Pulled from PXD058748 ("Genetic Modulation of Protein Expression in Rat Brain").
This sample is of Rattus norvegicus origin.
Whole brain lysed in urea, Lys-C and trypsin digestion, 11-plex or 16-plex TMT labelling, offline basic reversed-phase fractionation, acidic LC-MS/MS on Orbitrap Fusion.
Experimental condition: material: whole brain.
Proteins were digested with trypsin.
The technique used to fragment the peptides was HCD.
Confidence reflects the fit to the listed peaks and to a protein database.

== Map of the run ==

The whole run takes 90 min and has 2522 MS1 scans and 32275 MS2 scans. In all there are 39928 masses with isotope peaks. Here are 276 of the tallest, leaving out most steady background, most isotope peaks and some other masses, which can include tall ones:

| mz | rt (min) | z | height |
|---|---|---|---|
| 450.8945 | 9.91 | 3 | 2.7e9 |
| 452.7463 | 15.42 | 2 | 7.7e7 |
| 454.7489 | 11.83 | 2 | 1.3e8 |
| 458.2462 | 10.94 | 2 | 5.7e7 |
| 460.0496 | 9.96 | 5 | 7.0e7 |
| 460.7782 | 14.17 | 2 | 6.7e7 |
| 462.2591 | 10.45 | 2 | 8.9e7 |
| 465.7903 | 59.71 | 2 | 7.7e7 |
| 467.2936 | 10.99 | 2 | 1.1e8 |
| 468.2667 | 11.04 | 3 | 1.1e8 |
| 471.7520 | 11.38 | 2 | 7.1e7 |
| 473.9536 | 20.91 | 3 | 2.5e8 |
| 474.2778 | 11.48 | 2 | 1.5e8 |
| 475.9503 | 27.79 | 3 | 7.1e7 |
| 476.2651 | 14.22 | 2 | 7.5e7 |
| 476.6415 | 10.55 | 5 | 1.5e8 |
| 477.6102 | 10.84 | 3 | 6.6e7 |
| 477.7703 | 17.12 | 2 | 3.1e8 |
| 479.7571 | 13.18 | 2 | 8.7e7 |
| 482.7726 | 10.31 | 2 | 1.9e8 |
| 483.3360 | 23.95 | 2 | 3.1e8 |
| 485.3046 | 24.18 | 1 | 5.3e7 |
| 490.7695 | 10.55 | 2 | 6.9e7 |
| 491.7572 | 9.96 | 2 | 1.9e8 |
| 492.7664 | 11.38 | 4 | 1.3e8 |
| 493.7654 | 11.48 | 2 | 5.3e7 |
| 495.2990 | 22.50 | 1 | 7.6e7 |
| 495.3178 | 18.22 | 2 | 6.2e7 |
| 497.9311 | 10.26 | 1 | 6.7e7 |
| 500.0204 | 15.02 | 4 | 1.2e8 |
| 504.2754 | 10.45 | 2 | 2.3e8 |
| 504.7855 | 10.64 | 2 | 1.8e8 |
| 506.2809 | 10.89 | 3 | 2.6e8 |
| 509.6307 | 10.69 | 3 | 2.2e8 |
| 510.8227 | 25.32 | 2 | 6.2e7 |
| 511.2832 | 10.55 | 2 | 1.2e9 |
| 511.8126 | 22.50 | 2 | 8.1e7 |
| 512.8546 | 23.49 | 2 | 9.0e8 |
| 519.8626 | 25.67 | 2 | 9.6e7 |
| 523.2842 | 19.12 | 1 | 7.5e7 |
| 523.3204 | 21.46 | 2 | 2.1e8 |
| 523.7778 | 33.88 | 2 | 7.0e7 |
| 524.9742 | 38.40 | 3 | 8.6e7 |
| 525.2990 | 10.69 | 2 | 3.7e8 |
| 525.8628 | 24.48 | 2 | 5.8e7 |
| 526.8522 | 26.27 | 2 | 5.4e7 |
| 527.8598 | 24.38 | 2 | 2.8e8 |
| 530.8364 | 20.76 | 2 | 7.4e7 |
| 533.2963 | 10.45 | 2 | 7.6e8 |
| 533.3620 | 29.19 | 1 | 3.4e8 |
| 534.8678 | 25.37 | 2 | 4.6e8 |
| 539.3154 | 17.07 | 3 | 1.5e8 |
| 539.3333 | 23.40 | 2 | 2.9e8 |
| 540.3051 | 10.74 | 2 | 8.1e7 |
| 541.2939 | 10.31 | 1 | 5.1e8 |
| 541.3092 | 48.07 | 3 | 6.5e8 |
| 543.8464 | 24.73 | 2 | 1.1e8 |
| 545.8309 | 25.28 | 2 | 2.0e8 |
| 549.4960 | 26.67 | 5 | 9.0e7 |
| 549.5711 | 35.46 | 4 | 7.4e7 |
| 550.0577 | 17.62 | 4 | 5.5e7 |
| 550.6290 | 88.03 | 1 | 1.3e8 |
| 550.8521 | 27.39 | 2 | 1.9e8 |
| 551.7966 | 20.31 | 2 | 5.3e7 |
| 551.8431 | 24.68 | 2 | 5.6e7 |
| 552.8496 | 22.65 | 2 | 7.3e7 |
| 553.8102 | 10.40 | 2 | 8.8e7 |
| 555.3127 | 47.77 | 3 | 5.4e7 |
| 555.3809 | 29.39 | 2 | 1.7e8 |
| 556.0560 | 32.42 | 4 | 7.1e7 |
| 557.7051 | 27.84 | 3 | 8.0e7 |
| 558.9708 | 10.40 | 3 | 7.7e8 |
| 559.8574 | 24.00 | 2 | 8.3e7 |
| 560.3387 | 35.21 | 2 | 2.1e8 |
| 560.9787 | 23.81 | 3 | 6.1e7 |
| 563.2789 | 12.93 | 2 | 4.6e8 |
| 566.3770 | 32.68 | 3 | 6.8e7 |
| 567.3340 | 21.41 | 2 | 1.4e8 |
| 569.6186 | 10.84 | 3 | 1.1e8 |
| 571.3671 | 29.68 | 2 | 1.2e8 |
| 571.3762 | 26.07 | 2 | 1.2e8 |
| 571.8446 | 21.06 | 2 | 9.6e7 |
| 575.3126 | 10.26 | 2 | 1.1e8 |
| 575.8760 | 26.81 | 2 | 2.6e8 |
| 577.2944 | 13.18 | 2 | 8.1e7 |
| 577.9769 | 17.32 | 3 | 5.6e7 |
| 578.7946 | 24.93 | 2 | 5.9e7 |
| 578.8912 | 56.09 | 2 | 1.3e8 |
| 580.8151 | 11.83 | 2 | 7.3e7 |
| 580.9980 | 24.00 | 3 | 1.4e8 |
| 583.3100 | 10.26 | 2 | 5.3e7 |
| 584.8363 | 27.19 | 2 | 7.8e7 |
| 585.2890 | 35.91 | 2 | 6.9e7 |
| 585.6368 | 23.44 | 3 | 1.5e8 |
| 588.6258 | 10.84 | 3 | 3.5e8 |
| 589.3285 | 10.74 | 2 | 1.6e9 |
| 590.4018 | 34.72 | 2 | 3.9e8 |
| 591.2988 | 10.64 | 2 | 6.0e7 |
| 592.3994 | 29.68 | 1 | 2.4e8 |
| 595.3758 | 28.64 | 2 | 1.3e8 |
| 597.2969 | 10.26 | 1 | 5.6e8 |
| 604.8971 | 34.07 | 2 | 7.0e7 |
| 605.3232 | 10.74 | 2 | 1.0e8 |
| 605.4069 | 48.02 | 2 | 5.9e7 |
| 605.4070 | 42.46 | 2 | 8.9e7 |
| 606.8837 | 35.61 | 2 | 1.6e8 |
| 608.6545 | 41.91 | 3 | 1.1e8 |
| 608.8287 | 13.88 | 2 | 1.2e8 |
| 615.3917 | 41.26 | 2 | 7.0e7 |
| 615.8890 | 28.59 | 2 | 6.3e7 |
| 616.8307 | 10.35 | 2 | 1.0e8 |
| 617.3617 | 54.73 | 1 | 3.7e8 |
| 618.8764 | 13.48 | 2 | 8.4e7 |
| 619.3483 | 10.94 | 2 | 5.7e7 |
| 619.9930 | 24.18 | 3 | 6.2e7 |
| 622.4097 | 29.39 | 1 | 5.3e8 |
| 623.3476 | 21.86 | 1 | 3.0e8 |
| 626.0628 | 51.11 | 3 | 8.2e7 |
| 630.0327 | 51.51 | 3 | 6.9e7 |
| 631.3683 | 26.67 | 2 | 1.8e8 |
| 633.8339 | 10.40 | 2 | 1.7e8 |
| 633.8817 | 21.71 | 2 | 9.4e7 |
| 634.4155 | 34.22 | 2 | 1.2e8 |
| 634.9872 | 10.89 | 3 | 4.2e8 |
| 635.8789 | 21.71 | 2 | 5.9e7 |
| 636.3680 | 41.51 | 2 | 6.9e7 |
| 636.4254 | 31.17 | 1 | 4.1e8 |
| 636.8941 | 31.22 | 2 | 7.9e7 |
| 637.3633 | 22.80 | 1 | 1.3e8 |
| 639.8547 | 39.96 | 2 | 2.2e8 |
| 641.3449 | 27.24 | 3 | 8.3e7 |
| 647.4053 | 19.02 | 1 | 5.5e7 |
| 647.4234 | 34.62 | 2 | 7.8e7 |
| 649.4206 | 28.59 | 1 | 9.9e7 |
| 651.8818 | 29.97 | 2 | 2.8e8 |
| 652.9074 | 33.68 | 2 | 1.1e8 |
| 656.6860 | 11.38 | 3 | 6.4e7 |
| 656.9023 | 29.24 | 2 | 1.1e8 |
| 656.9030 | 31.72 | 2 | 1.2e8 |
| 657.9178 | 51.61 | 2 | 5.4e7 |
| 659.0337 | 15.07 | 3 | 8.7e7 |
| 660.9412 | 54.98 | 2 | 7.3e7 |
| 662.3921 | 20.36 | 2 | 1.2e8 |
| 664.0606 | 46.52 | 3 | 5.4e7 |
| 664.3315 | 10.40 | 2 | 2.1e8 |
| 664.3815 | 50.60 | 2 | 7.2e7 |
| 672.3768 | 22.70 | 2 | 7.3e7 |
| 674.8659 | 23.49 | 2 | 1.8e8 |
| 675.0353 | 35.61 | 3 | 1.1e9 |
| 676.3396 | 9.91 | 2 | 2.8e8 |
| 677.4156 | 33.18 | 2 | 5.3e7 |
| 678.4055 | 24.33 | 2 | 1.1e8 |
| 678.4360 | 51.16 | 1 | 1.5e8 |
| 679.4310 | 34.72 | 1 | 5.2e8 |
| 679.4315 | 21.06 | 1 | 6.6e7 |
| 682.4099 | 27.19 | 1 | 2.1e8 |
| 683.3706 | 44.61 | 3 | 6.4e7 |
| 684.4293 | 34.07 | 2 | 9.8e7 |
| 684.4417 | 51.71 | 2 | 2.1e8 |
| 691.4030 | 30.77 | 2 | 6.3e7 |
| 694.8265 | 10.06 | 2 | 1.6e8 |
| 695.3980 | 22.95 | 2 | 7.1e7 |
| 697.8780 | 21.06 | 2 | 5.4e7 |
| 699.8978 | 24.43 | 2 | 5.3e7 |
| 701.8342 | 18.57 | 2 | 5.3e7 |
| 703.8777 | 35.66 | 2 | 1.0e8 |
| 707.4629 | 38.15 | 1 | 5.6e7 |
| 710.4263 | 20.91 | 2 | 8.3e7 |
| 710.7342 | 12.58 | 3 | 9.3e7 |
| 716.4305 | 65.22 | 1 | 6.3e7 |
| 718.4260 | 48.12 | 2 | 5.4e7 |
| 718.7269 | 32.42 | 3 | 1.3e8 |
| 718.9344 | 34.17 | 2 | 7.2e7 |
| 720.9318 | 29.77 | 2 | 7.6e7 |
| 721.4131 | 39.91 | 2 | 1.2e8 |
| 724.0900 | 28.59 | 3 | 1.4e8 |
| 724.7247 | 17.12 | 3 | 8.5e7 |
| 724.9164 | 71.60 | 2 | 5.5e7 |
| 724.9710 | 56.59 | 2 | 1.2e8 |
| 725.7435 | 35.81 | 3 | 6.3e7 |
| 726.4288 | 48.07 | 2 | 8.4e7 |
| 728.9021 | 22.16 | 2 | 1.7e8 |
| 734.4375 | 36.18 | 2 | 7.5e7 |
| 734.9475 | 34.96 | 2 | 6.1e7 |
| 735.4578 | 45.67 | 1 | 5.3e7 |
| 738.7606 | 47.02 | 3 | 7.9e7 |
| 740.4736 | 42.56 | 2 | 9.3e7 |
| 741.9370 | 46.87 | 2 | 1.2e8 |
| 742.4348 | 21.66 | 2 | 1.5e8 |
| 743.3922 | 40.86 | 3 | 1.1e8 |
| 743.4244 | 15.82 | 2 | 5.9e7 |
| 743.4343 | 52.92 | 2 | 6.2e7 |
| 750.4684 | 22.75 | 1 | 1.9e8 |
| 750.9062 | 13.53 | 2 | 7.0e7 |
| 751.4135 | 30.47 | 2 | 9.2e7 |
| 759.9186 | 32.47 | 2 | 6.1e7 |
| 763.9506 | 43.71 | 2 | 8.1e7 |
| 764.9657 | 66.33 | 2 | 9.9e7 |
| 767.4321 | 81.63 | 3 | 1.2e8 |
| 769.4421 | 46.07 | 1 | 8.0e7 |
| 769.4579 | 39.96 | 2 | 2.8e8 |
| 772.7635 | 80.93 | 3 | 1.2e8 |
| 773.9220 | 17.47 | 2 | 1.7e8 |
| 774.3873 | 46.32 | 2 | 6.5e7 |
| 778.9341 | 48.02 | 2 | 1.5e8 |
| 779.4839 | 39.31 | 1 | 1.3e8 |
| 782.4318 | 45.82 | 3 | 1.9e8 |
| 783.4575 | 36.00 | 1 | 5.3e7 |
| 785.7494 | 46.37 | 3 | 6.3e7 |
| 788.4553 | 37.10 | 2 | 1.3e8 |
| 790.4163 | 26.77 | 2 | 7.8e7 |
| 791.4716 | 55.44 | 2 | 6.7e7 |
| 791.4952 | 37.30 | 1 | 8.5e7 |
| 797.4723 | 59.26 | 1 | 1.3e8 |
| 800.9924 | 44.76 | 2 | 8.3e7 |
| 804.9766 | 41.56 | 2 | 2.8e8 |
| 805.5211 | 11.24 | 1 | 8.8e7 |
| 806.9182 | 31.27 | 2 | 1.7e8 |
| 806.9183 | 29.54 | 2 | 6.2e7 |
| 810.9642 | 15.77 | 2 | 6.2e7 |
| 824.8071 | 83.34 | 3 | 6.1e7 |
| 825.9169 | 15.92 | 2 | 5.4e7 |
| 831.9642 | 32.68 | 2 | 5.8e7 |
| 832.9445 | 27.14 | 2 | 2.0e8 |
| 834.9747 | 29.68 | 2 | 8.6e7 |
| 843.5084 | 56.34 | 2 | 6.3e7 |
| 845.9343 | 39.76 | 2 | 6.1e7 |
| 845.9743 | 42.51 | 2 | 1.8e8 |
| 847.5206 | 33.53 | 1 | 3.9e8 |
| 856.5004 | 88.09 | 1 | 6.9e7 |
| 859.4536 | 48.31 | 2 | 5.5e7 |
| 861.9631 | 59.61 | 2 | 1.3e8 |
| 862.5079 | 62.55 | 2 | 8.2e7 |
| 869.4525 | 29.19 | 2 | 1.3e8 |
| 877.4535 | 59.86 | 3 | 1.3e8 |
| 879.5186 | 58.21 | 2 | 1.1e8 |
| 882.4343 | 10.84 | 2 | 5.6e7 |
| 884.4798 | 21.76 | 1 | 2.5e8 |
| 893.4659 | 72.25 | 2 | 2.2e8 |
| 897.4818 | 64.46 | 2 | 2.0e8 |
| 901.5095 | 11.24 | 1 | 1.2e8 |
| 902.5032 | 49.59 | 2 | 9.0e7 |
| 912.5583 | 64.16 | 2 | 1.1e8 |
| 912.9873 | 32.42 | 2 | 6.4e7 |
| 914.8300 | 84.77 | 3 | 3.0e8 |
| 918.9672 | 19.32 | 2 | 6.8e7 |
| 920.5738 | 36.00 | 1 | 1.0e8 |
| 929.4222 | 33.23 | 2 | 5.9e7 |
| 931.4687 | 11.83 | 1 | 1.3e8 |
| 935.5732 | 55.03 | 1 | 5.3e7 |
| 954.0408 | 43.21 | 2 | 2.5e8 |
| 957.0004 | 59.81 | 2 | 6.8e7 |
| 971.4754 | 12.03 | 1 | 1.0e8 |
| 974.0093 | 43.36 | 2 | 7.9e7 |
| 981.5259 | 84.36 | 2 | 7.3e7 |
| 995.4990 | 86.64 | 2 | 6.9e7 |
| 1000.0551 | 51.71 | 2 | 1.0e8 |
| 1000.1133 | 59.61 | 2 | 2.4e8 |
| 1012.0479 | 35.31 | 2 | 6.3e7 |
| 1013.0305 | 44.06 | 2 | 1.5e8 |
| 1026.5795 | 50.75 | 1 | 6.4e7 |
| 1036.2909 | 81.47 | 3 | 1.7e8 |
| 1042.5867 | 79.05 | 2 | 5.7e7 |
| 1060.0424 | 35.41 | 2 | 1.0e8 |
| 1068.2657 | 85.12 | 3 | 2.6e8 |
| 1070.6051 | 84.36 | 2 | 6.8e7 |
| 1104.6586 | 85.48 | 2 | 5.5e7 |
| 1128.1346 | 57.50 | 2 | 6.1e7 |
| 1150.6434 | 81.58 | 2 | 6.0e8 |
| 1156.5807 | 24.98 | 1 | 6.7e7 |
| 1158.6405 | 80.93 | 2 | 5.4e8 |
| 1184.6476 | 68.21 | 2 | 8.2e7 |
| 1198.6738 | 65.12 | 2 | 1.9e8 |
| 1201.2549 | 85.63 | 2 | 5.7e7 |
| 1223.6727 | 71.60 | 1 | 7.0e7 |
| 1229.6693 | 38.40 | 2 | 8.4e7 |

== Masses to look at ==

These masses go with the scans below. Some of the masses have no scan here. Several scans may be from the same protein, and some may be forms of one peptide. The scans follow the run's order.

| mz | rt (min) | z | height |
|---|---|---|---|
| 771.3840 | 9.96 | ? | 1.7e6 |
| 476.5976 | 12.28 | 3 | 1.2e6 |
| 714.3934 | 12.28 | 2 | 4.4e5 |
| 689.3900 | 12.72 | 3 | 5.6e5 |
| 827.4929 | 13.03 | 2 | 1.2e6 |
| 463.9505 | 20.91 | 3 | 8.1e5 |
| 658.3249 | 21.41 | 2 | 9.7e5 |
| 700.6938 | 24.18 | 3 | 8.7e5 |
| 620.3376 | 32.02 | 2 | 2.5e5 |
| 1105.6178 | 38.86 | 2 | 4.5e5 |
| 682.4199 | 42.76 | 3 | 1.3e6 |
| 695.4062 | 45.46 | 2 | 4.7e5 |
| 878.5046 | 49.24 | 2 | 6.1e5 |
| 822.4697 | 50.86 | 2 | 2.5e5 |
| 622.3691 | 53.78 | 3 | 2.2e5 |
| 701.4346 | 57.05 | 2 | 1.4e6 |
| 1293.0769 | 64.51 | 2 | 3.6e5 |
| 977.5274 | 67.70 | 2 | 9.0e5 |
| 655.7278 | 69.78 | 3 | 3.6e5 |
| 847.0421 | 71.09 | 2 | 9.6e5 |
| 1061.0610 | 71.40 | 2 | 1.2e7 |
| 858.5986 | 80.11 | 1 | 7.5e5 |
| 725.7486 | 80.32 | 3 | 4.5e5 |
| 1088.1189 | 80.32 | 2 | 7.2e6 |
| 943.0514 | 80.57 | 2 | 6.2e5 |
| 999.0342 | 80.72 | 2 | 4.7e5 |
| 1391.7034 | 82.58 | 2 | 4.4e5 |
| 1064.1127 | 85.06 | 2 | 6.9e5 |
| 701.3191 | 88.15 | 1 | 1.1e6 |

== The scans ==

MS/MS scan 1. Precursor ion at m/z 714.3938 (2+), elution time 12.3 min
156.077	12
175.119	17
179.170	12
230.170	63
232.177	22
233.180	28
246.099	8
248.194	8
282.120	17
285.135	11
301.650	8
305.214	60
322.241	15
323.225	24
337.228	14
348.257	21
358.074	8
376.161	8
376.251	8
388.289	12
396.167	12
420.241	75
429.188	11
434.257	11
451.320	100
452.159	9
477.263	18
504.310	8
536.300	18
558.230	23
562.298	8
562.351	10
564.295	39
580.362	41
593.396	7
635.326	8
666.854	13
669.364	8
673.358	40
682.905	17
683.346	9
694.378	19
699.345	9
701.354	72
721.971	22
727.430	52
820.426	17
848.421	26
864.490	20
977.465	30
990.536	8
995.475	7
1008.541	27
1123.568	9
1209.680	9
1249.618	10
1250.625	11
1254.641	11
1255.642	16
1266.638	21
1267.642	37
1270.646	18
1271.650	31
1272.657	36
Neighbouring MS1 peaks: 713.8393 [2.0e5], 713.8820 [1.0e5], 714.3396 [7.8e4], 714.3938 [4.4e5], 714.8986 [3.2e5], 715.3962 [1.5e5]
Fragment annotation: 451.320 y_1, 580.362 y_2, 727.430 y_3, 864.490 y_4, 1008.541 y_6, 420.241 b_1, 477.263 b_2, 564.295 b_3, 701.354 b_4, 848.421 b_5, 977.465 b_6, 562.351 y_2-H2O, 990.536 y_6-H2O, 683.346 b_4-H2O, 536.300 a_3, 673.358 a_4, 820.426 a_5, 282.120 int GSH, 429.188 int GSHF, 305.214 intact tag
Interpretation: [TMTpro]-DGSHFEK[TMTpro] [very high]
Source protein: Contactin-3 (Cntn3, Q62682)

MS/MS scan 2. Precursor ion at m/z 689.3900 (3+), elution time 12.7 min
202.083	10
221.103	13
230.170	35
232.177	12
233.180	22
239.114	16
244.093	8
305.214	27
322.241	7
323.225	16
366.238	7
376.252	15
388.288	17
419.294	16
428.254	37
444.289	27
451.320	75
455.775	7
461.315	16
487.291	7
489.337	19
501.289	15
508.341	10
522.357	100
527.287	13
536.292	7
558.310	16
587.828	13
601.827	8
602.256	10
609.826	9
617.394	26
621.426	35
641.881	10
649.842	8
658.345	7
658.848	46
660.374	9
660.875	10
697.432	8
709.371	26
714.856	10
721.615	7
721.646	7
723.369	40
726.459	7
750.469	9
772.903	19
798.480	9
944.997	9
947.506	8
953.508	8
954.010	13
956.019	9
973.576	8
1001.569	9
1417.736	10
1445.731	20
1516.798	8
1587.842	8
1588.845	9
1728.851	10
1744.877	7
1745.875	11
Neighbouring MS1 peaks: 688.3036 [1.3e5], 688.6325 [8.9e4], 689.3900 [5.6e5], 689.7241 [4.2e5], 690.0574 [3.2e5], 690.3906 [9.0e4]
Fragment annotation: 451.320 y_1, 522.357 y_2, 621.426 y_3, 750.469 y_4, 461.315 b_1, 1001.569 b_7, 501.289 b_7^2+, 558.310 b_8^2+, 601.827 b_9^2+, 658.848 b_10^2+, 1445.731 b_11, 723.369 b_11^2+, 772.903 b_12^2+, 1587.842 y_13-H2O, 697.432 b_4-NH3, 798.480 b_5-NH3, 428.254 b_6-NH3^2+, 649.842 b_10-H2O^2+, 714.856 b_11-NH3^2+, 973.576 a_7, 1417.736 a_11, 202.083 int NS, 244.093 int EN, 305.214 intact tag, 1588.845 y_13-H2O 13C
Interpretation: [TMTpro]-RPGVTGENSNEVAK[TMTpro] [very high]
Source protein: Pogo transposable element derived with ZNF domain (Pogz, A0ABK0LDR4)

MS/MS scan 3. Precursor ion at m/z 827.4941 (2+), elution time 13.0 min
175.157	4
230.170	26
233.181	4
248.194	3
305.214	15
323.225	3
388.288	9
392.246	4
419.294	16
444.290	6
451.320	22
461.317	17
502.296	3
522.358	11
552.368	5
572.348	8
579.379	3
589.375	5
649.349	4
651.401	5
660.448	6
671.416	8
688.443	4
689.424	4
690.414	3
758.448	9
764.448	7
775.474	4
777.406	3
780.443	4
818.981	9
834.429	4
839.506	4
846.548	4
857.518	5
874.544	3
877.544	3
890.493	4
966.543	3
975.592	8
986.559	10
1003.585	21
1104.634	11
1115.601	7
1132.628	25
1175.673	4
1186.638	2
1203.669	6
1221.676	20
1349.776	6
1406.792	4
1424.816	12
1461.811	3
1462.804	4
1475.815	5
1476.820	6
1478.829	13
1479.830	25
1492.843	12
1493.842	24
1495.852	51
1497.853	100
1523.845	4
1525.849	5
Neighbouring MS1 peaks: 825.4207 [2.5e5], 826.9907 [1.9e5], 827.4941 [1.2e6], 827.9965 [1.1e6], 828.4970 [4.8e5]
Fragment annotation: 451.320 y_1, 522.358 y_2, 651.401 y_3, 780.443 y_4, 966.543 y_6, 461.317 b_1, 589.375 b_2, 688.443 b_3, 775.474 b_4, 874.544 b_5, 1003.585 b_6, 502.296 b_6^2+, 1132.628 b_7, 1203.669 b_8, 572.348 b_2-NH3, 671.416 b_3-NH3, 758.448 b_4-NH3, 857.518 b_5-NH3, 986.559 b_6-NH3, 1115.601 b_7-NH3, 1186.638 b_8-NH3, 660.448 a_3, 846.548 a_5, 975.592 a_6, 1104.634 a_7, 1175.673 a_8, 818.981 parent-NH3^2+, 305.214 intact tag
Interpretation: [TMTpro]-RQVSVEEAK[TMTpro] [very high]
Source protein: Ras-related protein Ral-A (Rala, P63322)

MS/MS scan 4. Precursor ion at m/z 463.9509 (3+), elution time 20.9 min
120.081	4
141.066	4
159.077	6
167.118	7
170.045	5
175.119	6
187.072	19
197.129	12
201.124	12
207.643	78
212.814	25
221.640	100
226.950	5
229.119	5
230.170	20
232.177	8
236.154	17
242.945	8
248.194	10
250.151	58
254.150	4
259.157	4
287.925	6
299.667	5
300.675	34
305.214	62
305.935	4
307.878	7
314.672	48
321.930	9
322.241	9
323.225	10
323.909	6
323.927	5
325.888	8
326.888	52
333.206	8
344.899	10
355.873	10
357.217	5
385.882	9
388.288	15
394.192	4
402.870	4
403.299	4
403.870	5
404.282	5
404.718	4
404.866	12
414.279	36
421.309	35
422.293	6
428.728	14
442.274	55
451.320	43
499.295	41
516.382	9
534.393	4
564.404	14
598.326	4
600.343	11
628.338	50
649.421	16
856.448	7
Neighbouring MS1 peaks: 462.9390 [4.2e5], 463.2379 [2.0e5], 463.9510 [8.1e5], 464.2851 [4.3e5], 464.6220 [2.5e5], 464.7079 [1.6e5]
Fragment annotation: -
Interpretation: unidentified

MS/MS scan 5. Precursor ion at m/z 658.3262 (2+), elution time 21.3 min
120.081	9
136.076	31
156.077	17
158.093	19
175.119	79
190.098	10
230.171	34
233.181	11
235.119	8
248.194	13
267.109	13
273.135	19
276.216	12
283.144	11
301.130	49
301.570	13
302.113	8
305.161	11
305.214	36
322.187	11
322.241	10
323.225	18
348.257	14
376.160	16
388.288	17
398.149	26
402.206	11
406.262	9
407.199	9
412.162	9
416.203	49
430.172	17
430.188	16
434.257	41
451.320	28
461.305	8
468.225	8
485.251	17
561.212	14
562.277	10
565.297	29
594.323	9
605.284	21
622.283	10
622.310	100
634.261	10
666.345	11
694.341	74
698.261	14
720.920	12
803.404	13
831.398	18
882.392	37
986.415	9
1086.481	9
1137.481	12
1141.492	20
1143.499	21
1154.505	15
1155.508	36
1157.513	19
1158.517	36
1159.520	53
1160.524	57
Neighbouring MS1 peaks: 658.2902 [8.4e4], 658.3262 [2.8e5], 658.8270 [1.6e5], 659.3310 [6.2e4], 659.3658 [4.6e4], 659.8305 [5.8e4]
Fragment annotation: 175.119 y_1, 322.187 y_2, 485.251 y_3, 622.310 y_4, 882.392 y_6, 434.257 b_1, 565.297 b_2, 694.341 b_3, 831.398 b_4, 416.203 b_4^2+, 158.093 y_1-NH3, 305.161 y_2-NH3, 468.225 y_3-NH3, 605.284 y_4-NH3, 407.199 b_4-H2O^2+, 406.262 a_1, 666.345 a_3, 803.404 a_4, 267.109 int EH, 273.135 int HY-CO, 301.130 int HY, 398.149 int MEH, 412.162 int EHY-H2O, 430.172 int EHY, 561.212 int MEHY, 120.081 Imm-F, 136.076 Imm-Y, 305.214 intact tag
Interpretation: [TMTpro]-EMEHYFR [very high]
Source protein: Phosphoacetylglucosamine mutase (Pgm3, A6I1U8)

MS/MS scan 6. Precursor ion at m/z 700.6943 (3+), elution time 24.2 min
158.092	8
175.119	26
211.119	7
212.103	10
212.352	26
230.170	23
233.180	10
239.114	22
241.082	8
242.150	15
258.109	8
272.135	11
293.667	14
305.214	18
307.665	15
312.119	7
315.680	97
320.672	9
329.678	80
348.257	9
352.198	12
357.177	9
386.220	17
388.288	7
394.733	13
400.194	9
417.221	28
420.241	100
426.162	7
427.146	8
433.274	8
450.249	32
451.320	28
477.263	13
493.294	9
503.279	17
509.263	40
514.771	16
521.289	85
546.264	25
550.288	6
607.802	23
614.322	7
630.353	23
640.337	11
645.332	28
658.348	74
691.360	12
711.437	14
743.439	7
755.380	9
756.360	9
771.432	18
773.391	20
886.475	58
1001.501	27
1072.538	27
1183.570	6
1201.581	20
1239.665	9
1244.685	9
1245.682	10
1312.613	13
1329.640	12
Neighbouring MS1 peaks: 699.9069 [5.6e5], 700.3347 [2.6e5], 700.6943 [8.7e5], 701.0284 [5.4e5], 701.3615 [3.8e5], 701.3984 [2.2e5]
Fragment annotation: 175.119 y_1, 417.221 y_3, 546.264 y_4, 645.332 y_5, 773.391 y_6, 886.475 y_7, 1001.501 y_8, 1072.538 y_9, 1201.581 y_10, 1329.640 y_11, 420.241 b_1, 521.289 b_2, 658.348 b_3, 329.678 b_3^2+, 771.432 b_4, 386.220 b_4^2+, 450.249 b_5^2+, 514.771 b_6^2+, 550.288 b_7^2+, 607.802 b_8^2+, 158.092 y_1-NH3, 272.135 y_2-NH3, 400.194 y_3-NH3, 755.380 y_6-H2O, 756.360 y_6-NH3, 1183.570 y_10-H2O, 1312.613 y_11-NH3, 503.279 b_2-H2O, 640.337 b_3-H2O, 320.672 b_3-H2O^2+, 493.294 a_2, 630.353 a_3, 743.439 a_4, 211.119 int TH-CO, 239.114 int TH, 242.150 int LQ, 258.109 int QE, 352.198 int THL, 357.177 int DLQ, 305.214 intact tag
Interpretation: [TMTpro]-DTHLQEADLQVEQNR [very high]
Source protein: Rho GTPase-activating protein 10 (Arhgap10, A6IYL0)

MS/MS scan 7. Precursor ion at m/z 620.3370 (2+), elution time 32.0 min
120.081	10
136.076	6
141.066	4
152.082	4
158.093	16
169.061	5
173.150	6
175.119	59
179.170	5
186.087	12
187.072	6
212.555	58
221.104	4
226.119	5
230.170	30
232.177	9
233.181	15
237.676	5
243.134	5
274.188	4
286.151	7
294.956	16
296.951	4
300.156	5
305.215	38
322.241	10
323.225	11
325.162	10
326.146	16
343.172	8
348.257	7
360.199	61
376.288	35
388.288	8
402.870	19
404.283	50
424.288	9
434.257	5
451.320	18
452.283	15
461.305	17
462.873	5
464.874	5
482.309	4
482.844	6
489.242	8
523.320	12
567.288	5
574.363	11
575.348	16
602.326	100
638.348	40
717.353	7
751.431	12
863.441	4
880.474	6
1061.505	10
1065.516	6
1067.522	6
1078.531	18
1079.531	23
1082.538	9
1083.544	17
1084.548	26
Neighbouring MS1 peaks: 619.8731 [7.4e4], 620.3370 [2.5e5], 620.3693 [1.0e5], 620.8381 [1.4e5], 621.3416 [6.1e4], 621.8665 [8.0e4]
Fragment annotation: 175.119 y_1, 360.199 y_3, 489.242 y_4, 602.326 y_5, 717.353 y_6, 452.283 b_1, 523.320 b_2, 638.348 b_3, 751.431 b_4, 880.474 b_5, 158.093 y_1-NH3, 286.151 y_2-NH3, 343.172 y_3-NH3, 424.288 a_1, 300.156 int ADL, 120.081 Imm-F, 305.215 intact tag
Interpretation: [TMTpro]-FADLEGQR [very high]
Source protein: Neuron-specific vesicular protein calcyon (Caly, P58821)

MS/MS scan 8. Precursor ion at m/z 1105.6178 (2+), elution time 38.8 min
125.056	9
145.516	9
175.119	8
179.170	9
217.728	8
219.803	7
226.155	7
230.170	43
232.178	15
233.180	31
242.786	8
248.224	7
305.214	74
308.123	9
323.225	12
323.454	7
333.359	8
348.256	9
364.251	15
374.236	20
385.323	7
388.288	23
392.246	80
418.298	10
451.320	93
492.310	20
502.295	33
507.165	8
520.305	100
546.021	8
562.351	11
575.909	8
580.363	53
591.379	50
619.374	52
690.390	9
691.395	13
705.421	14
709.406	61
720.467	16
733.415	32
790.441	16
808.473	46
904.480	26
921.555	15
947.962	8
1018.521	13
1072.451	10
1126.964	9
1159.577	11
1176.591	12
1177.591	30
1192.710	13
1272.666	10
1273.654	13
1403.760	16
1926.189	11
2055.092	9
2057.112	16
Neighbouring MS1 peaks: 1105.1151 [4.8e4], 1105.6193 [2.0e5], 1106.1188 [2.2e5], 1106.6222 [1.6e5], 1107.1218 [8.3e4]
Fragment annotation: 451.320 y_1, 580.363 y_2, 709.406 y_3, 808.473 y_4, 921.555 y_5, 1192.710 y_8, 392.246 b_1, 520.305 b_2, 619.374 b_3, 733.415 b_4, 790.441 b_5, 904.480 b_6, 1018.521 b_7, 1176.591 b_9, 562.351 y_2-H2O, 691.395 y_3-H2O, 1403.760 y_10-NH3, 502.295 b_2-H2O, 1159.577 b_9-NH3, 364.251 a_1, 492.310 a_2, 591.379 a_3, 705.421 a_4, 305.214 intact tag
Interpretation: [TMTpro]-SQVNGNNGTLIVEEK[TMTpro] [very high]
Source protein: Family with sequence similarity 120 member C (Fam120c, A0A8I6A052)

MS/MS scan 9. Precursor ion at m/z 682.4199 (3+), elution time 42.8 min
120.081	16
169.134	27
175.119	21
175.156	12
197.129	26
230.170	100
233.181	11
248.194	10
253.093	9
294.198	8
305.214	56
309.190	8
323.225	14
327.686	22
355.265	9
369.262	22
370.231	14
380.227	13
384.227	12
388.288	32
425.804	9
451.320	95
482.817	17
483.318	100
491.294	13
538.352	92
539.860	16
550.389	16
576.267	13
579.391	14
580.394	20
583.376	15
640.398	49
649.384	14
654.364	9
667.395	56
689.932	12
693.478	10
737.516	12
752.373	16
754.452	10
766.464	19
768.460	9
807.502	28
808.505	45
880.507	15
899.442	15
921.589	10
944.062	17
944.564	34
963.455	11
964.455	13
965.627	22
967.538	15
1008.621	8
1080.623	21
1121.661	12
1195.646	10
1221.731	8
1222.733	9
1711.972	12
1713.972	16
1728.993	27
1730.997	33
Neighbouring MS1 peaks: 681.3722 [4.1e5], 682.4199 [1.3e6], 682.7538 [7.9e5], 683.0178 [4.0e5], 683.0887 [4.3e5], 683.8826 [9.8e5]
Fragment annotation: 451.320 y_1, 538.352 y_2, 737.516 b_1, 369.262 b_1^2+, 425.804 b_2^2+, 965.627 b_3, 483.318 b_3^2+, 539.860 b_4^2+, 583.376 b_5^2+, 640.398 b_6^2+, 689.932 b_7^2+, 649.384 y_3-NH3, 305.214 intact tag
Interpretation: [TMTpro]-K[TMTpro]LDLSNVQSK[TMTpro] as its M+1 isotope [high] or [TMTpro]-LK[TMTpro]IDSNPFAK[TMTpro] [very low]

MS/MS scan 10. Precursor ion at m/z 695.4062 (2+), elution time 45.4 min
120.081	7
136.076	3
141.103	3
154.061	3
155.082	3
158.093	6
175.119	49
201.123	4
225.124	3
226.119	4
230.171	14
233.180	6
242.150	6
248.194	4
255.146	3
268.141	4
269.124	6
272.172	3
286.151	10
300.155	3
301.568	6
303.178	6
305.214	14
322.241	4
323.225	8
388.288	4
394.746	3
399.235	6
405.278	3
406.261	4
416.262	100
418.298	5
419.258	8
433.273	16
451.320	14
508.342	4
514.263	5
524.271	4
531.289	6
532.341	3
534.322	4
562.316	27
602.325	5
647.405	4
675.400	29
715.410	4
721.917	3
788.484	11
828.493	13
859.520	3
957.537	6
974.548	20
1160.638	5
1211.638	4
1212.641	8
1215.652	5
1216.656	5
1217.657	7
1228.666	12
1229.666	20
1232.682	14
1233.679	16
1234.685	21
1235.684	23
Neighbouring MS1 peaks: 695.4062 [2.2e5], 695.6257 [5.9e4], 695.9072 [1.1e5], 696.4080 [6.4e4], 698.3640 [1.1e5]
Fragment annotation: 175.119 y_1, 303.178 y_2, 416.262 y_3, 531.289 y_4, 602.325 y_5, 715.410 y_6, 828.493 y_7, 957.537 y_8, 433.273 b_1, 562.316 b_2, 675.400 b_3, 788.484 b_4, 859.520 b_5, 974.548 b_6, 158.093 y_1-NH3, 286.151 y_2-NH3, 399.235 y_3-NH3, 514.263 y_4-NH3, 405.278 a_1, 534.322 a_2, 647.405 a_3, 242.150 int IQ, 300.155 int LAD, 305.214 intact tag
Interpretation: [TMTpro]-QELLADIQR [very high]
Source protein: Cytohesin-1 (Cyth1, P97694)

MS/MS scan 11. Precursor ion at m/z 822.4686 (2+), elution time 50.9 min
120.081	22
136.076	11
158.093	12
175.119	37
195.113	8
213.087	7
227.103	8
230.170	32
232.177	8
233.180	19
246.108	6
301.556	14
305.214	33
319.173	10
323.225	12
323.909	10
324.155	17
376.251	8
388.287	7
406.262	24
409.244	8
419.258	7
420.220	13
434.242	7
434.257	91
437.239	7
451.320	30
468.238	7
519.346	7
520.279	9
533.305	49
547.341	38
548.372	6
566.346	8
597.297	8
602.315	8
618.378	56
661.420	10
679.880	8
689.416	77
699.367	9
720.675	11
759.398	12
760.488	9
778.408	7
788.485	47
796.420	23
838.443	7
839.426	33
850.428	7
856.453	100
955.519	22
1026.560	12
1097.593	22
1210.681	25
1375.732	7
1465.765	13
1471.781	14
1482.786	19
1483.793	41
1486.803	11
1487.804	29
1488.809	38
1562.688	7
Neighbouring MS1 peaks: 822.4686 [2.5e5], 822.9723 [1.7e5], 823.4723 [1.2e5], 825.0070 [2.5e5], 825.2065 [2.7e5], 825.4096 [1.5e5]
Fragment annotation: 175.119 y_1, 319.173 y_3, 420.220 y_4, 533.305 y_5, 759.398 y_7, 856.453 y_8, 955.519 y_9, 1026.560 y_10, 1097.593 y_11, 1210.681 y_12, 434.257 b_1, 547.341 b_2, 618.378 b_3, 689.416 b_4, 788.485 b_5, 158.093 y_1-NH3, 838.443 y_8-H2O, 839.426 y_8-NH3, 406.262 a_1, 519.346 a_2, 661.420 a_4, 760.488 a_5, 195.113 int PP, 227.103 int PE, 246.108 int TGS, 324.155 int PPE, 437.239 int PPEL, 305.214 intact tag
Interpretation: [TMTpro]-ELAAVPPELTGSR [very high]
Source protein: Segment polarity protein dishevelled homolog DVL-1 (Dvl1, Q9WVB9)

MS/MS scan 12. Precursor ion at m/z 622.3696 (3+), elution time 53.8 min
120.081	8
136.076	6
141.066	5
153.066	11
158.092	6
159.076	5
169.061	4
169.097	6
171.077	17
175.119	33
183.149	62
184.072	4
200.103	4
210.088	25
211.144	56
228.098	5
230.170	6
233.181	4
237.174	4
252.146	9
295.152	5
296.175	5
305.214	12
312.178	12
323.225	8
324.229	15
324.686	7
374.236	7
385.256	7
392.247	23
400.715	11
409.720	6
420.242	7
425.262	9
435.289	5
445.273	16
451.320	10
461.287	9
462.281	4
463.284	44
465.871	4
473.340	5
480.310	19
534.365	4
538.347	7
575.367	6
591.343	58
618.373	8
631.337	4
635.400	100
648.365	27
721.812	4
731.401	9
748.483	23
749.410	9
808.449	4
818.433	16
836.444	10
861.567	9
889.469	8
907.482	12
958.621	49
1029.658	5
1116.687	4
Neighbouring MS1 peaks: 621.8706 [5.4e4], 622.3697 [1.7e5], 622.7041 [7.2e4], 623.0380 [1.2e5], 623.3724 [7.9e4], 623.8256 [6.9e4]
Fragment annotation: 175.119 y_1, 312.178 y_2, 425.262 y_3, 538.347 y_4, 635.400 y_5, 748.483 y_6, 861.567 y_7, 958.621 y_8, 1029.658 y_9, 1116.687 y_10, 392.247 b_1, 463.284 b_2, 591.343 b_3, 648.365 b_4, 749.410 b_5, 836.444 b_6, 907.482 b_7, 158.092 y_1-NH3, 295.152 y_2-NH3, 618.373 y_5-NH3, 445.273 b_2-H2O, 631.337 b_4-NH3, 731.401 b_5-H2O, 818.433 b_6-H2O, 889.469 b_7-H2O, 435.289 a_2, 808.449 a_6, 141.066 int GT-H2O, 159.076 int GT, 169.097 int AP, 183.149 int PL-CO, 200.103 int AQ, 211.144 int PL, 324.229 int PLL, 461.287 int PLLH, 534.365 int PLLPL, 305.214 intact tag
Interpretation: [TMTpro]-SAQGTSAPLLPLLHR [very high]
Source protein: E3 ubiquitin-protein ligase HERC2 (Herc2, A0A0G2JUC9)

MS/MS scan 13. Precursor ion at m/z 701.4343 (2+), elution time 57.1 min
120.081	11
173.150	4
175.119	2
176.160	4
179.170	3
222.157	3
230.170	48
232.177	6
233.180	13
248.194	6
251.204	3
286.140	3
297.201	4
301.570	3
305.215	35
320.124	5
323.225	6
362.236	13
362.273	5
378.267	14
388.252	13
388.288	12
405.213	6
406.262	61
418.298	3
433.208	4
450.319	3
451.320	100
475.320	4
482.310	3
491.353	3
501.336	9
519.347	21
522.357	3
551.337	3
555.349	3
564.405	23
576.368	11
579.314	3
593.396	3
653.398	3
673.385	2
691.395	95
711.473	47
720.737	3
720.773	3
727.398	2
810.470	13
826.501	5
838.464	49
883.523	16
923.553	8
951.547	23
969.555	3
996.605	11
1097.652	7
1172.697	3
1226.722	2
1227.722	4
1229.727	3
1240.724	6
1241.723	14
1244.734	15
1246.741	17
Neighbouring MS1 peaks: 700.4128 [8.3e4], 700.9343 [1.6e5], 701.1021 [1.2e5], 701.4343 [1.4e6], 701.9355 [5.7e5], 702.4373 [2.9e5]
Fragment annotation: 451.320 y_1, 564.405 y_2, 711.473 y_3, 826.501 y_4, 883.523 y_5, 996.605 y_6, 406.262 b_1, 519.347 b_2, 576.368 b_3, 691.395 b_4, 838.464 b_5, 951.547 b_6, 501.336 b_2-H2O, 673.385 b_4-H2O, 378.267 a_1, 491.353 a_2, 810.470 a_5, 923.553 a_6, 286.140 int LGD, 320.124 int GDF, 433.208 int LGDF, 120.081 Imm-F, 305.215 intact tag
Interpretation: [TMTpro]-TLGDFIK[TMTpro] [low] or [TMTpro]-TIGDFLK[TMTpro] [low]
Source protein: 2'-5'-oligoadenylate synthase 3 (Oas3, Q5MYT7) (or a close relative)

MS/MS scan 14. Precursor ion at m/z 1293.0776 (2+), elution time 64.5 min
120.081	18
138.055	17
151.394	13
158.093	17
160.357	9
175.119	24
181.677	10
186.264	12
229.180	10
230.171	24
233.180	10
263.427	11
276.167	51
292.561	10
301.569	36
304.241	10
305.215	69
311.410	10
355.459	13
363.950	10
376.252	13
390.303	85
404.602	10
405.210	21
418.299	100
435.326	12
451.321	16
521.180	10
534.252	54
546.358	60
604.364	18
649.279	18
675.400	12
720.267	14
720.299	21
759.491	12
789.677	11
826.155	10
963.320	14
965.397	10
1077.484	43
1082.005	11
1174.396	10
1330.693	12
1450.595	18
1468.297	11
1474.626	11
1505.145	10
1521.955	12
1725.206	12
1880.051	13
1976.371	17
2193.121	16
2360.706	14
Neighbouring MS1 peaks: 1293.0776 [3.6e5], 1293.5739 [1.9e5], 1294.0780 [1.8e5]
Fragment annotation: 175.119 y_1, 276.167 y_2, 405.210 y_3, 534.252 y_4, 649.279 y_5, 1077.484 y_8, 1450.595 y_11, 418.299 b_1, 546.358 b_2, 158.093 y_1-NH3, 390.303 a_1, 120.081 Imm-F, 305.215 intact tag
Interpretation: [TMTpro]-IQPFDDDEEDIWEDEETR [very high]
Source protein: Protein phosphatase 6, regulatory subunit 2 (Ppp6r2, A0A0G2JV49)

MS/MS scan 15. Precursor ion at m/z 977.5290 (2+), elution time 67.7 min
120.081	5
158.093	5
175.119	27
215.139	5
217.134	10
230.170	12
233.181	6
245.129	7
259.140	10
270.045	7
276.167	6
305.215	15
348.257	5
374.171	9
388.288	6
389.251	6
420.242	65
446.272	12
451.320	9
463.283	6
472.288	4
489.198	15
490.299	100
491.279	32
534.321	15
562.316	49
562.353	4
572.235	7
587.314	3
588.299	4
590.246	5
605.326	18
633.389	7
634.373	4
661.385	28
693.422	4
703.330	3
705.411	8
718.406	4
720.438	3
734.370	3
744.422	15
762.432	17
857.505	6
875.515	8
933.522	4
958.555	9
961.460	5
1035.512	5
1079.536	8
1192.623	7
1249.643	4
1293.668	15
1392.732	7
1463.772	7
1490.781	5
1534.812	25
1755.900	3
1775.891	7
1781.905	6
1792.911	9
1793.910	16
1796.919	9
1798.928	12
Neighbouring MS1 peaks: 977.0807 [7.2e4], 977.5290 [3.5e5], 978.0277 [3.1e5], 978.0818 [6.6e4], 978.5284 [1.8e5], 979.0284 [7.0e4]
Fragment annotation: 175.119 y_1, 276.167 y_2, 389.251 y_3, 490.299 y_4, 605.326 y_5, 734.370 y_6, 1079.536 y_9, 1192.623 y_10, 1293.668 y_11, 1392.732 y_12, 1463.772 y_13, 1534.812 y_14, 420.242 b_1, 491.279 b_2, 562.316 b_3, 661.385 b_4, 762.432 b_5, 875.515 b_6, 158.093 y_1-NH3, 259.140 y_2-NH3, 472.288 y_4-H2O, 587.314 y_5-H2O, 588.299 y_5-NH3, 961.460 y_8-NH3, 744.422 b_5-H2O, 857.505 b_6-H2O, 958.555 b_7-H2O, 463.283 a_2, 534.321 a_3, 633.389 a_4, 215.139 int TL, 217.134 int PF-CO, 245.129 int PF, 374.171 int PFE, 489.198 int PFED, 590.246 int PFEDT, 703.330 int PFEDTL, 120.081 Imm-F, 305.215 intact tag
Interpretation: [TMTpro]-DAAVTLTPFEDTLTR [very high]
Source protein: Trimeric intracellular cation channel type B (Tmem38b, Q68FV1)

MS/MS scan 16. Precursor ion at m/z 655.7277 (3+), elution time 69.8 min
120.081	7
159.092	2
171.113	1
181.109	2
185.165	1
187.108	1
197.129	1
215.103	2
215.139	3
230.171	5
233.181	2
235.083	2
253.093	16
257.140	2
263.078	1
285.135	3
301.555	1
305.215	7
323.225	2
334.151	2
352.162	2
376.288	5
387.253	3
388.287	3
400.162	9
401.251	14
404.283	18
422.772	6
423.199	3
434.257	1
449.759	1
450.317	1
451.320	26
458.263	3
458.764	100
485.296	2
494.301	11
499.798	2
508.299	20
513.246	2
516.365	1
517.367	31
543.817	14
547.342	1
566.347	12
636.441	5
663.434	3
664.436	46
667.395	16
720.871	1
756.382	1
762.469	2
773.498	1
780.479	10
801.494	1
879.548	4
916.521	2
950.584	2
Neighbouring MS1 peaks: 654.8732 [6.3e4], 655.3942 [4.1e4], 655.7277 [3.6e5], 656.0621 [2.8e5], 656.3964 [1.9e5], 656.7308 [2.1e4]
Fragment annotation: 451.320 y_1, 566.347 y_2, 667.395 y_3, 780.479 y_4, 879.548 y_5, 950.584 y_6, 404.283 b_1, 517.367 b_2, 664.436 b_3, 801.494 b_4, 401.251 b_4^2+, 916.521 b_5, 458.764 b_5^2+, 508.299 b_6^2+, 543.817 b_7^2+, 762.469 y_4-H2O, 449.759 b_5-H2O^2+, 376.288 a_1, 636.441 a_3, 773.498 a_4, 171.113 int VA, 187.108 int DV-CO, 197.129 int LT-H2O, 215.103 int DV, 215.139 int LT, 253.093 int HD, 257.140 int FH-CO, 285.135 int FH, 352.162 int HDV, 400.162 int FHD, 423.199 int HDVA, 513.246 int IFHD, 120.081 Imm-F, 305.215 intact tag
Interpretation: [TMTpro]-VIFHDVAVLTDK[TMTpro] [very high]
Source protein: Xyloside xylosyltransferase 1 (Xxylt1, D4ADL7)

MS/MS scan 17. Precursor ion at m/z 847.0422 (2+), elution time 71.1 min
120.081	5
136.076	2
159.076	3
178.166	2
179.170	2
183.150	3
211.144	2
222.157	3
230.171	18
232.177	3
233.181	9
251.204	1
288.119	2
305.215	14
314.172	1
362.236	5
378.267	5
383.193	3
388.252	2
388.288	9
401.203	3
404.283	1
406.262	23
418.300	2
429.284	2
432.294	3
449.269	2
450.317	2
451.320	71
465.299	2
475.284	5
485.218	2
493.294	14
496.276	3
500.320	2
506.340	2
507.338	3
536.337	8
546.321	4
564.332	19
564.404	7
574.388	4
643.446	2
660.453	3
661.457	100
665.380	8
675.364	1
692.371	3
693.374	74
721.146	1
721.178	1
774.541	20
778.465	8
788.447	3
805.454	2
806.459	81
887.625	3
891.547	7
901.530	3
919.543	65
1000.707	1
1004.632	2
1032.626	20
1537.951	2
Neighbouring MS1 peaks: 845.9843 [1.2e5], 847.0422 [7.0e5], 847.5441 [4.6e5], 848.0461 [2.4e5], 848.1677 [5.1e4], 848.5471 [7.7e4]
Fragment annotation: 451.320 y_1, 564.404 y_2, 661.457 y_3, 774.541 y_4, 887.625 y_5, 1000.707 y_6, 406.262 b_1, 493.294 b_2, 564.332 b_3, 693.374 b_4, 806.459 b_5, 919.543 b_6, 1032.626 b_7, 643.446 y_3-H2O, 475.284 b_2-H2O, 546.321 b_3-H2O, 675.364 b_4-H2O, 788.447 b_5-H2O, 901.530 b_6-H2O, 378.267 a_1, 465.299 a_2, 536.337 a_3, 665.380 a_4, 778.465 a_5, 891.547 a_6, 1004.632 a_7, 159.076 int SA, 183.150 int LP-CO, 211.144 int LP, 288.119 int SAE, 314.172 int AEL, 401.203 int SAEL, 305.215 intact tag
Interpretation: [TMTpro]-TSAELLLPIK[TMTpro] [very high]
Source protein: Contactin-3 (Cntn3, Q62682)

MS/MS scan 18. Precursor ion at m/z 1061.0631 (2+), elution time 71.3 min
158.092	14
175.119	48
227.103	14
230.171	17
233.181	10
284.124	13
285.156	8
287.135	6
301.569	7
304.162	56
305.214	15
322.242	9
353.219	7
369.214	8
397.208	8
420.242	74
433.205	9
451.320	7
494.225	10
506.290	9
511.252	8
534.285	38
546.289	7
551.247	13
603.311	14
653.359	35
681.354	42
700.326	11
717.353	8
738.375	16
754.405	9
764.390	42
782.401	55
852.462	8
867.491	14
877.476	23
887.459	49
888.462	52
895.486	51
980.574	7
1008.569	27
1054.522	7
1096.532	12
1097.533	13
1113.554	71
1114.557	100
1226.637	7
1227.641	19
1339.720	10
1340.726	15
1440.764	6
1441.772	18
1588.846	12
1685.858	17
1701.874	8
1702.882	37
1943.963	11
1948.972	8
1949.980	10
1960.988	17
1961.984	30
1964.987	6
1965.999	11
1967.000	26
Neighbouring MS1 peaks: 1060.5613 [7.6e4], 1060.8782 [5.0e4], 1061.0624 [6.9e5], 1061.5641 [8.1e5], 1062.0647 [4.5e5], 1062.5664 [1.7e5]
Fragment annotation: 175.119 y_1, 304.162 y_2, 433.205 y_3, 546.289 y_4, 603.311 y_5, 717.353 y_6, 887.459 y_8, 1113.554 y_10, 1226.637 y_11, 1339.720 y_12, 1440.764 y_13, 1701.874 y_15, 420.242 b_1, 534.285 b_2, 681.354 b_3, 782.401 b_4, 895.486 b_5, 1008.569 b_6, 158.092 y_1-NH3, 287.135 y_2-NH3, 700.326 y_6-NH3, 1096.532 y_10-NH3, 764.390 b_4-H2O, 877.476 b_5-H2O, 506.290 a_2, 653.359 a_3, 754.405 a_4, 867.491 a_5, 980.574 a_6, 227.103 int PE, 284.124 int PEG, 285.156 int GIN, 397.208 int IPEG, 511.252 int PEGIN, 305.214 intact tag, 888.462 y_8 13C, 1097.533 y_10-NH3 13C, 1340.726 y_12 13C
Interpretation: [TMTpro]-DNFTLIPEGINGIEER [very high]
Source protein: Dihydropyrimidinase-related protein 4 (Dpysl4, Q62951)

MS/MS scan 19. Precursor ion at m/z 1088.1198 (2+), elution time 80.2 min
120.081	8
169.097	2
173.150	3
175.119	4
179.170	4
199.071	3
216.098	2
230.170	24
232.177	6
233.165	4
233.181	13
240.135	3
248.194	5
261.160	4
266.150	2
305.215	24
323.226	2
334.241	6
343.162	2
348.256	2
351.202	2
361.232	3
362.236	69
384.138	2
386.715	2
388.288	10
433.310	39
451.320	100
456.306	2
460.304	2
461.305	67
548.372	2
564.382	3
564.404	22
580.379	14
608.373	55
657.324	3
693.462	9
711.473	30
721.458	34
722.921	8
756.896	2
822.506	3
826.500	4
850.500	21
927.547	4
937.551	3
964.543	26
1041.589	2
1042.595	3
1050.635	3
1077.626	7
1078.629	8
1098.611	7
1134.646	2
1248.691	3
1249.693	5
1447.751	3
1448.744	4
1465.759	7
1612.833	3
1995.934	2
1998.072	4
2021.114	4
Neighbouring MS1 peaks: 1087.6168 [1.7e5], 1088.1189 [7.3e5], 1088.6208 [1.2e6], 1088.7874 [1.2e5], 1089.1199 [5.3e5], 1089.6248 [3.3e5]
Fragment annotation: 451.320 y_1, 564.404 y_2, 711.473 y_3, 826.500 y_4, 927.547 y_5, 1041.589 y_6, 1098.611 y_7, 362.236 b_1, 461.305 b_2, 608.373 b_3, 721.458 b_4, 850.500 b_5, 964.543 b_6, 1077.626 b_7, 1134.646 b_8, 1248.691 b_9, 693.462 y_3-H2O, 1447.751 b_11-NH3, 334.241 a_1, 433.310 a_2, 580.379 a_3, 822.506 a_5, 216.098 int NT, 233.165 int FL-CO, 261.160 int FL, 120.081 Imm-F, 305.215 intact tag, 1042.595 y_6 13C, 1078.629 b_7 13C, 1448.744 b_11-NH3 13C
Interpretation: [TMTpro]-GVFLENLGNTDFIK[TMTpro] [very high]
Source protein: Contactin associated protein 2 (Cntnap2, A0A8I6GH02)

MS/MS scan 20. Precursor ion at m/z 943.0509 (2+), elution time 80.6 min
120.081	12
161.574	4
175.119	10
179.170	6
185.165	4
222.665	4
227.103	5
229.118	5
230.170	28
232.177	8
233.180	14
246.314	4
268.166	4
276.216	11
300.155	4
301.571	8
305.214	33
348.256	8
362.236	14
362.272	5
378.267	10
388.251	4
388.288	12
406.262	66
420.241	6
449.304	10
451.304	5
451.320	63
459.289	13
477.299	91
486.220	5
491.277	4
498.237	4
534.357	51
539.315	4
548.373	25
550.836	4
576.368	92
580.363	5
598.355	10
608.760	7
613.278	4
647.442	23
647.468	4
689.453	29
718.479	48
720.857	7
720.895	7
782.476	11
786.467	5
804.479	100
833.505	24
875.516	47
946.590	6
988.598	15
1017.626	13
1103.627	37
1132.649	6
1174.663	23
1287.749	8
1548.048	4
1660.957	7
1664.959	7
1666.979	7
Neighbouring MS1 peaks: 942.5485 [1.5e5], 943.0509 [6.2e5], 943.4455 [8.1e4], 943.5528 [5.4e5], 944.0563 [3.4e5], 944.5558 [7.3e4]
Fragment annotation: 451.320 y_1, 598.355 y_2, 782.476 y_4, 406.262 b_1, 477.299 b_2, 576.368 b_3, 689.453 b_4, 804.479 b_5, 875.516 b_6, 988.598 b_7, 1103.627 b_8, 1174.663 b_9, 1287.749 b_10, 534.357 y_2-CH4SO, 647.442 y_3-CH4SO, 718.479 y_4-CH4SO, 833.505 y_5-CH4SO, 946.590 y_6-CH4SO, 1017.626 y_7-CH4SO, 1132.649 y_8-CH4SO, 459.289 b_2-H2O, 786.467 b_5-H2O, 378.267 a_1, 449.304 a_2, 548.373 a_3, 229.118 int LD, 300.155 int LDA, 305.214 intact tag
Interpretation: [TMTpro]-TAVLDAIDALM[Oxidation]K[TMTpro] [very high]
Source protein: Ran GTPase-activating protein 1 (Rangap1, A0A0G2K5R3)

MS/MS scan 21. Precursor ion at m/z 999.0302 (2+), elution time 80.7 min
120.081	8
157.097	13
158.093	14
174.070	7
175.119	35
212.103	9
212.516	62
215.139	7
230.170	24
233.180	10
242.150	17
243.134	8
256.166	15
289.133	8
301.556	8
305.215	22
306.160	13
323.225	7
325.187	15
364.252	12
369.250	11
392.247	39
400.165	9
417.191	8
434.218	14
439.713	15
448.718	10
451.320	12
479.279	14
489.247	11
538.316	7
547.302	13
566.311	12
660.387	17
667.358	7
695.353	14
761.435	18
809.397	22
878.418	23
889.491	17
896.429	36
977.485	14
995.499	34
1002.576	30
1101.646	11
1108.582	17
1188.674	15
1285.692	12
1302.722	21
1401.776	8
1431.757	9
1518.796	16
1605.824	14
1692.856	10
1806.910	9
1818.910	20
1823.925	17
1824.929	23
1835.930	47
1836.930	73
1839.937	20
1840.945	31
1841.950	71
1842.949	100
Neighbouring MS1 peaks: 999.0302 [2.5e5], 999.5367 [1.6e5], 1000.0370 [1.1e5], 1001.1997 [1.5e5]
Fragment annotation: 175.119 y_1, 306.160 y_2, 434.218 y_3, 547.302 y_4, 660.387 y_5, 761.435 y_6, 889.491 y_7, 1002.576 y_8, 1101.646 y_9, 1188.674 y_10, 1302.722 y_11, 1431.757 y_12, 1518.796 y_13, 1605.824 y_14, 392.247 b_1, 479.279 b_2, 566.311 b_3, 695.353 b_4, 809.397 b_5, 896.429 b_6, 995.499 b_7, 1108.582 b_8, 158.093 y_1-NH3, 289.133 y_2-NH3, 417.191 y_3-NH3, 1285.692 y_11-NH3, 878.418 b_6-H2O, 977.485 b_7-H2O, 364.252 a_1, 538.316 a_3, 667.358 a_4, 215.139 int TL, 242.150 int LQ, 305.215 intact tag
Interpretation: [TMTpro]-SSSENSVLQTLLQMR [high]
Source protein: Mitochondrial ribosomal protein S35 (Mrps35, A0ABK0LF84)

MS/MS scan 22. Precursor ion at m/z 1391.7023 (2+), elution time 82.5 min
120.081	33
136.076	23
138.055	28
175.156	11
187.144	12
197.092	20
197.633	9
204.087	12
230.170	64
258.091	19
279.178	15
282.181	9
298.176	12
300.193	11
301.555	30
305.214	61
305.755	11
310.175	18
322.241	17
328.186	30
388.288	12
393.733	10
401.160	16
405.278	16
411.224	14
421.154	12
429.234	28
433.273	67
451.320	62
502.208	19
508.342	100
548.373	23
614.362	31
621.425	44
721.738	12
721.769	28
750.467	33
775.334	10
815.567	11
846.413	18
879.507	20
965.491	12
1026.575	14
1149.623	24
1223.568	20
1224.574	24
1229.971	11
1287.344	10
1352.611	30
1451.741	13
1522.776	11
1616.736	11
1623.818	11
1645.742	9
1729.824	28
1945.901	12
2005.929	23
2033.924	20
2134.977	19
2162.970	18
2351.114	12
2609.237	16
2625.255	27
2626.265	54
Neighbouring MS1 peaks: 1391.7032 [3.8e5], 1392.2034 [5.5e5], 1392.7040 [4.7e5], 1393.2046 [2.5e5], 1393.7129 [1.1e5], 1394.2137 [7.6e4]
Fragment annotation: 451.320 y_1, 508.342 y_2, 621.425 y_3, 750.467 y_4, 879.507 y_5, 1026.575 y_6, 328.186 b_3, 429.234 b_4, 846.413 b_7, 1223.568 b_10, 1352.611 b_11, 197.092 b_2-H2O, 310.175 b_3-H2O, 411.224 b_4-H2O, 300.193 a_3, 120.081 Imm-F, 136.076 Imm-Y, 305.214 intact tag, 1224.574 b_10 13C
Interpretation: [Acetyl]-ATITC[Carbamidomethyl]TRFTEEYQLFEELGK[TMTpro] [very high]
Source protein: Calcium/calmodulin-dependent protein kinase type II subunit alpha (Camk2a, P11275)

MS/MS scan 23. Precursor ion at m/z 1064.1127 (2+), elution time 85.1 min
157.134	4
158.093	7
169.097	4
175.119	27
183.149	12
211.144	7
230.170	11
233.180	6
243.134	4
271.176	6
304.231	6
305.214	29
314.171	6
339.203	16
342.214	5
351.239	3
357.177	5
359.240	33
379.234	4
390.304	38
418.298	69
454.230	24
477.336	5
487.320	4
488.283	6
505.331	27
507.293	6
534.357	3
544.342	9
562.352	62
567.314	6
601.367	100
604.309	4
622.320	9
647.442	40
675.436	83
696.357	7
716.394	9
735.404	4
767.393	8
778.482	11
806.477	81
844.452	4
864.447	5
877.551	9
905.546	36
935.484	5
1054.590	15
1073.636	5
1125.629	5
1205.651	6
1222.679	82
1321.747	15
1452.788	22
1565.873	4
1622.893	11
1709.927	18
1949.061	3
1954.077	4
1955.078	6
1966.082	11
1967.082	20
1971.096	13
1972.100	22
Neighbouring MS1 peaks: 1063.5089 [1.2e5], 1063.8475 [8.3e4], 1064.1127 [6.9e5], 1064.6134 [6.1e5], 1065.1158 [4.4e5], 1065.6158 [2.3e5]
Fragment annotation: 175.119 y_1, 359.240 y_3, 488.283 y_4, 601.367 y_5, 716.394 y_6, 844.452 y_7, 1054.590 y_9, 1125.629 y_10, 1222.679 y_11, 1321.747 y_12, 1452.788 y_13, 1565.873 y_14, 1622.893 y_15, 1709.927 y_16, 418.298 b_1, 505.331 b_2, 562.352 b_3, 675.436 b_4, 806.477 b_5, 905.546 b_6, 1073.636 b_8, 158.093 y_1-NH3, 271.176 y_2-NH3, 342.214 y_3-NH3, 1205.651 y_11-NH3, 487.320 b_2-H2O, 544.342 b_3-H2O, 390.304 a_1, 477.336 a_2, 534.357 a_3, 647.442 a_4, 778.482 a_5, 877.551 a_6, 169.097 int PA, 183.149 int PI-CO, 211.144 int PI, 243.134 int LE, 314.171 int LEA, 339.203 int PIQ, 357.177 int IQD, 379.234 int PAPI, 454.230 int PIQD, 507.293 int PAPIQ, 567.314 int PIQDL, 622.320 int PAPIQD, 696.357 int PIQDLE, 305.214 intact tag
Interpretation: [TMTpro]-LSGIMVPAPIQDLEALR [very high]
Source protein: Ataxin-10 (Atxn10, Q9ER24)

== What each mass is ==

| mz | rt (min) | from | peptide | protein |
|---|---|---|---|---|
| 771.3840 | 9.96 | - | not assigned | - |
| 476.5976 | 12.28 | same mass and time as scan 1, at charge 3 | [TMTpro]-DGSHFEK[TMTpro] | Cntn3 |
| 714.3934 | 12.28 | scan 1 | [TMTpro]-DGSHFEK[TMTpro] | Cntn3 |
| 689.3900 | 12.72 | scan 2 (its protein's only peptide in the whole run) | [TMTpro]-RPGVTGENSNEVAK[TMTpro] | Pogz (rests on one peptide) |
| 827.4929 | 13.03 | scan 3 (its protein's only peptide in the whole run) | [TMTpro]-RQVSVEEAK[TMTpro] | Rala (rests on one peptide) |
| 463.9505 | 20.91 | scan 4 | not assigned | - |
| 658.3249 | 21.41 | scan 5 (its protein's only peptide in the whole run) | [TMTpro]-EMEHYFR | Pgm3 (rests on one peptide) |
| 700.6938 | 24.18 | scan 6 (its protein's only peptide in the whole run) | [TMTpro]-DTHLQEADLQVEQNR | Arhgap10 (rests on one peptide) |
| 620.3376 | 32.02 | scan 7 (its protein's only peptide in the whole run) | [TMTpro]-FADLEGQR | Caly (rests on one peptide) |
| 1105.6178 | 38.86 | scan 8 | [TMTpro]-SQVNGNNGTLIVEEK[TMTpro] | Fam120c |
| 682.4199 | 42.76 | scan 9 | [TMTpro]-K[TMTpro]LDLSNVQSK[TMTpro] as its M+1 isotope | - |
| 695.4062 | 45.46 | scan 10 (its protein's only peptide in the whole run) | [TMTpro]-QELLADIQR | Cyth1 (rests on one peptide) |
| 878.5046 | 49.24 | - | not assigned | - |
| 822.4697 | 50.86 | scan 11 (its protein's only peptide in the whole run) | [TMTpro]-ELAAVPPELTGSR | Dvl1 (rests on one peptide) |
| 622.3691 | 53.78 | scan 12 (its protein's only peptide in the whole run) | [TMTpro]-SAQGTSAPLLPLLHR | Herc2 (rests on one peptide) |
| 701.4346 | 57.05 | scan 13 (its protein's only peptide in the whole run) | [TMTpro]-TLGDFIK[TMTpro] (I or L uncertain) | Oas3 (or a close relative) (rests on one peptide) |
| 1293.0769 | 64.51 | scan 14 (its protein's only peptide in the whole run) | [TMTpro]-IQPFDDDEEDIWEDEETR | Ppp6r2 (rests on one peptide) |
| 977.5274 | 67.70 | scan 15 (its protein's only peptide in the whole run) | [TMTpro]-DAAVTLTPFEDTLTR | Tmem38b (rests on one peptide) |
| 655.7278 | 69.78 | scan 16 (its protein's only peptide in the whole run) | [TMTpro]-VIFHDVAVLTDK[TMTpro] | Xxylt1 (rests on one peptide) |
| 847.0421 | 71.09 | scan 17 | [TMTpro]-TSAELLLPIK[TMTpro] | Cntn3 |
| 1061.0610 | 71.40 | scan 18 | [TMTpro]-DNFTLIPEGINGIEER | Dpysl4 |
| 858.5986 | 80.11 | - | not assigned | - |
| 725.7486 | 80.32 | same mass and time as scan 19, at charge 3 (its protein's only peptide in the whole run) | [TMTpro]-GVFLENLGNTDFIK[TMTpro] | Cntnap2 (rests on one peptide) |
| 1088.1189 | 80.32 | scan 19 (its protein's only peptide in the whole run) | [TMTpro]-GVFLENLGNTDFIK[TMTpro] | Cntnap2 (rests on one peptide) |
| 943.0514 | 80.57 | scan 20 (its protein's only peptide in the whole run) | [TMTpro]-TAVLDAIDALM[Oxidation]K[TMTpro] | Rangap1 (rests on one peptide) |
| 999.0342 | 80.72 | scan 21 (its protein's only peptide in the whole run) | [TMTpro]-SSSENSVLQTLLQMR | Mrps35 (rests on one peptide) |
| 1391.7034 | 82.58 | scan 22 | [Acetyl]-ATITC[Carbamidomethyl]TRFTEEYQLFEELGK[TMTpro] | Camk2a |
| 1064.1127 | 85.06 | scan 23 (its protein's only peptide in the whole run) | [TMTpro]-LSGIMVPAPIQDLEALR | Atxn10 (rests on one peptide) |
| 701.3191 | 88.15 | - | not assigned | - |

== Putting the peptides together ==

- Scans 1 and 17: 2 peptides of Contactin-3 (Cntn3, Q62682). These scans cover residues 547-553 and 958-967 of its 1028 residues.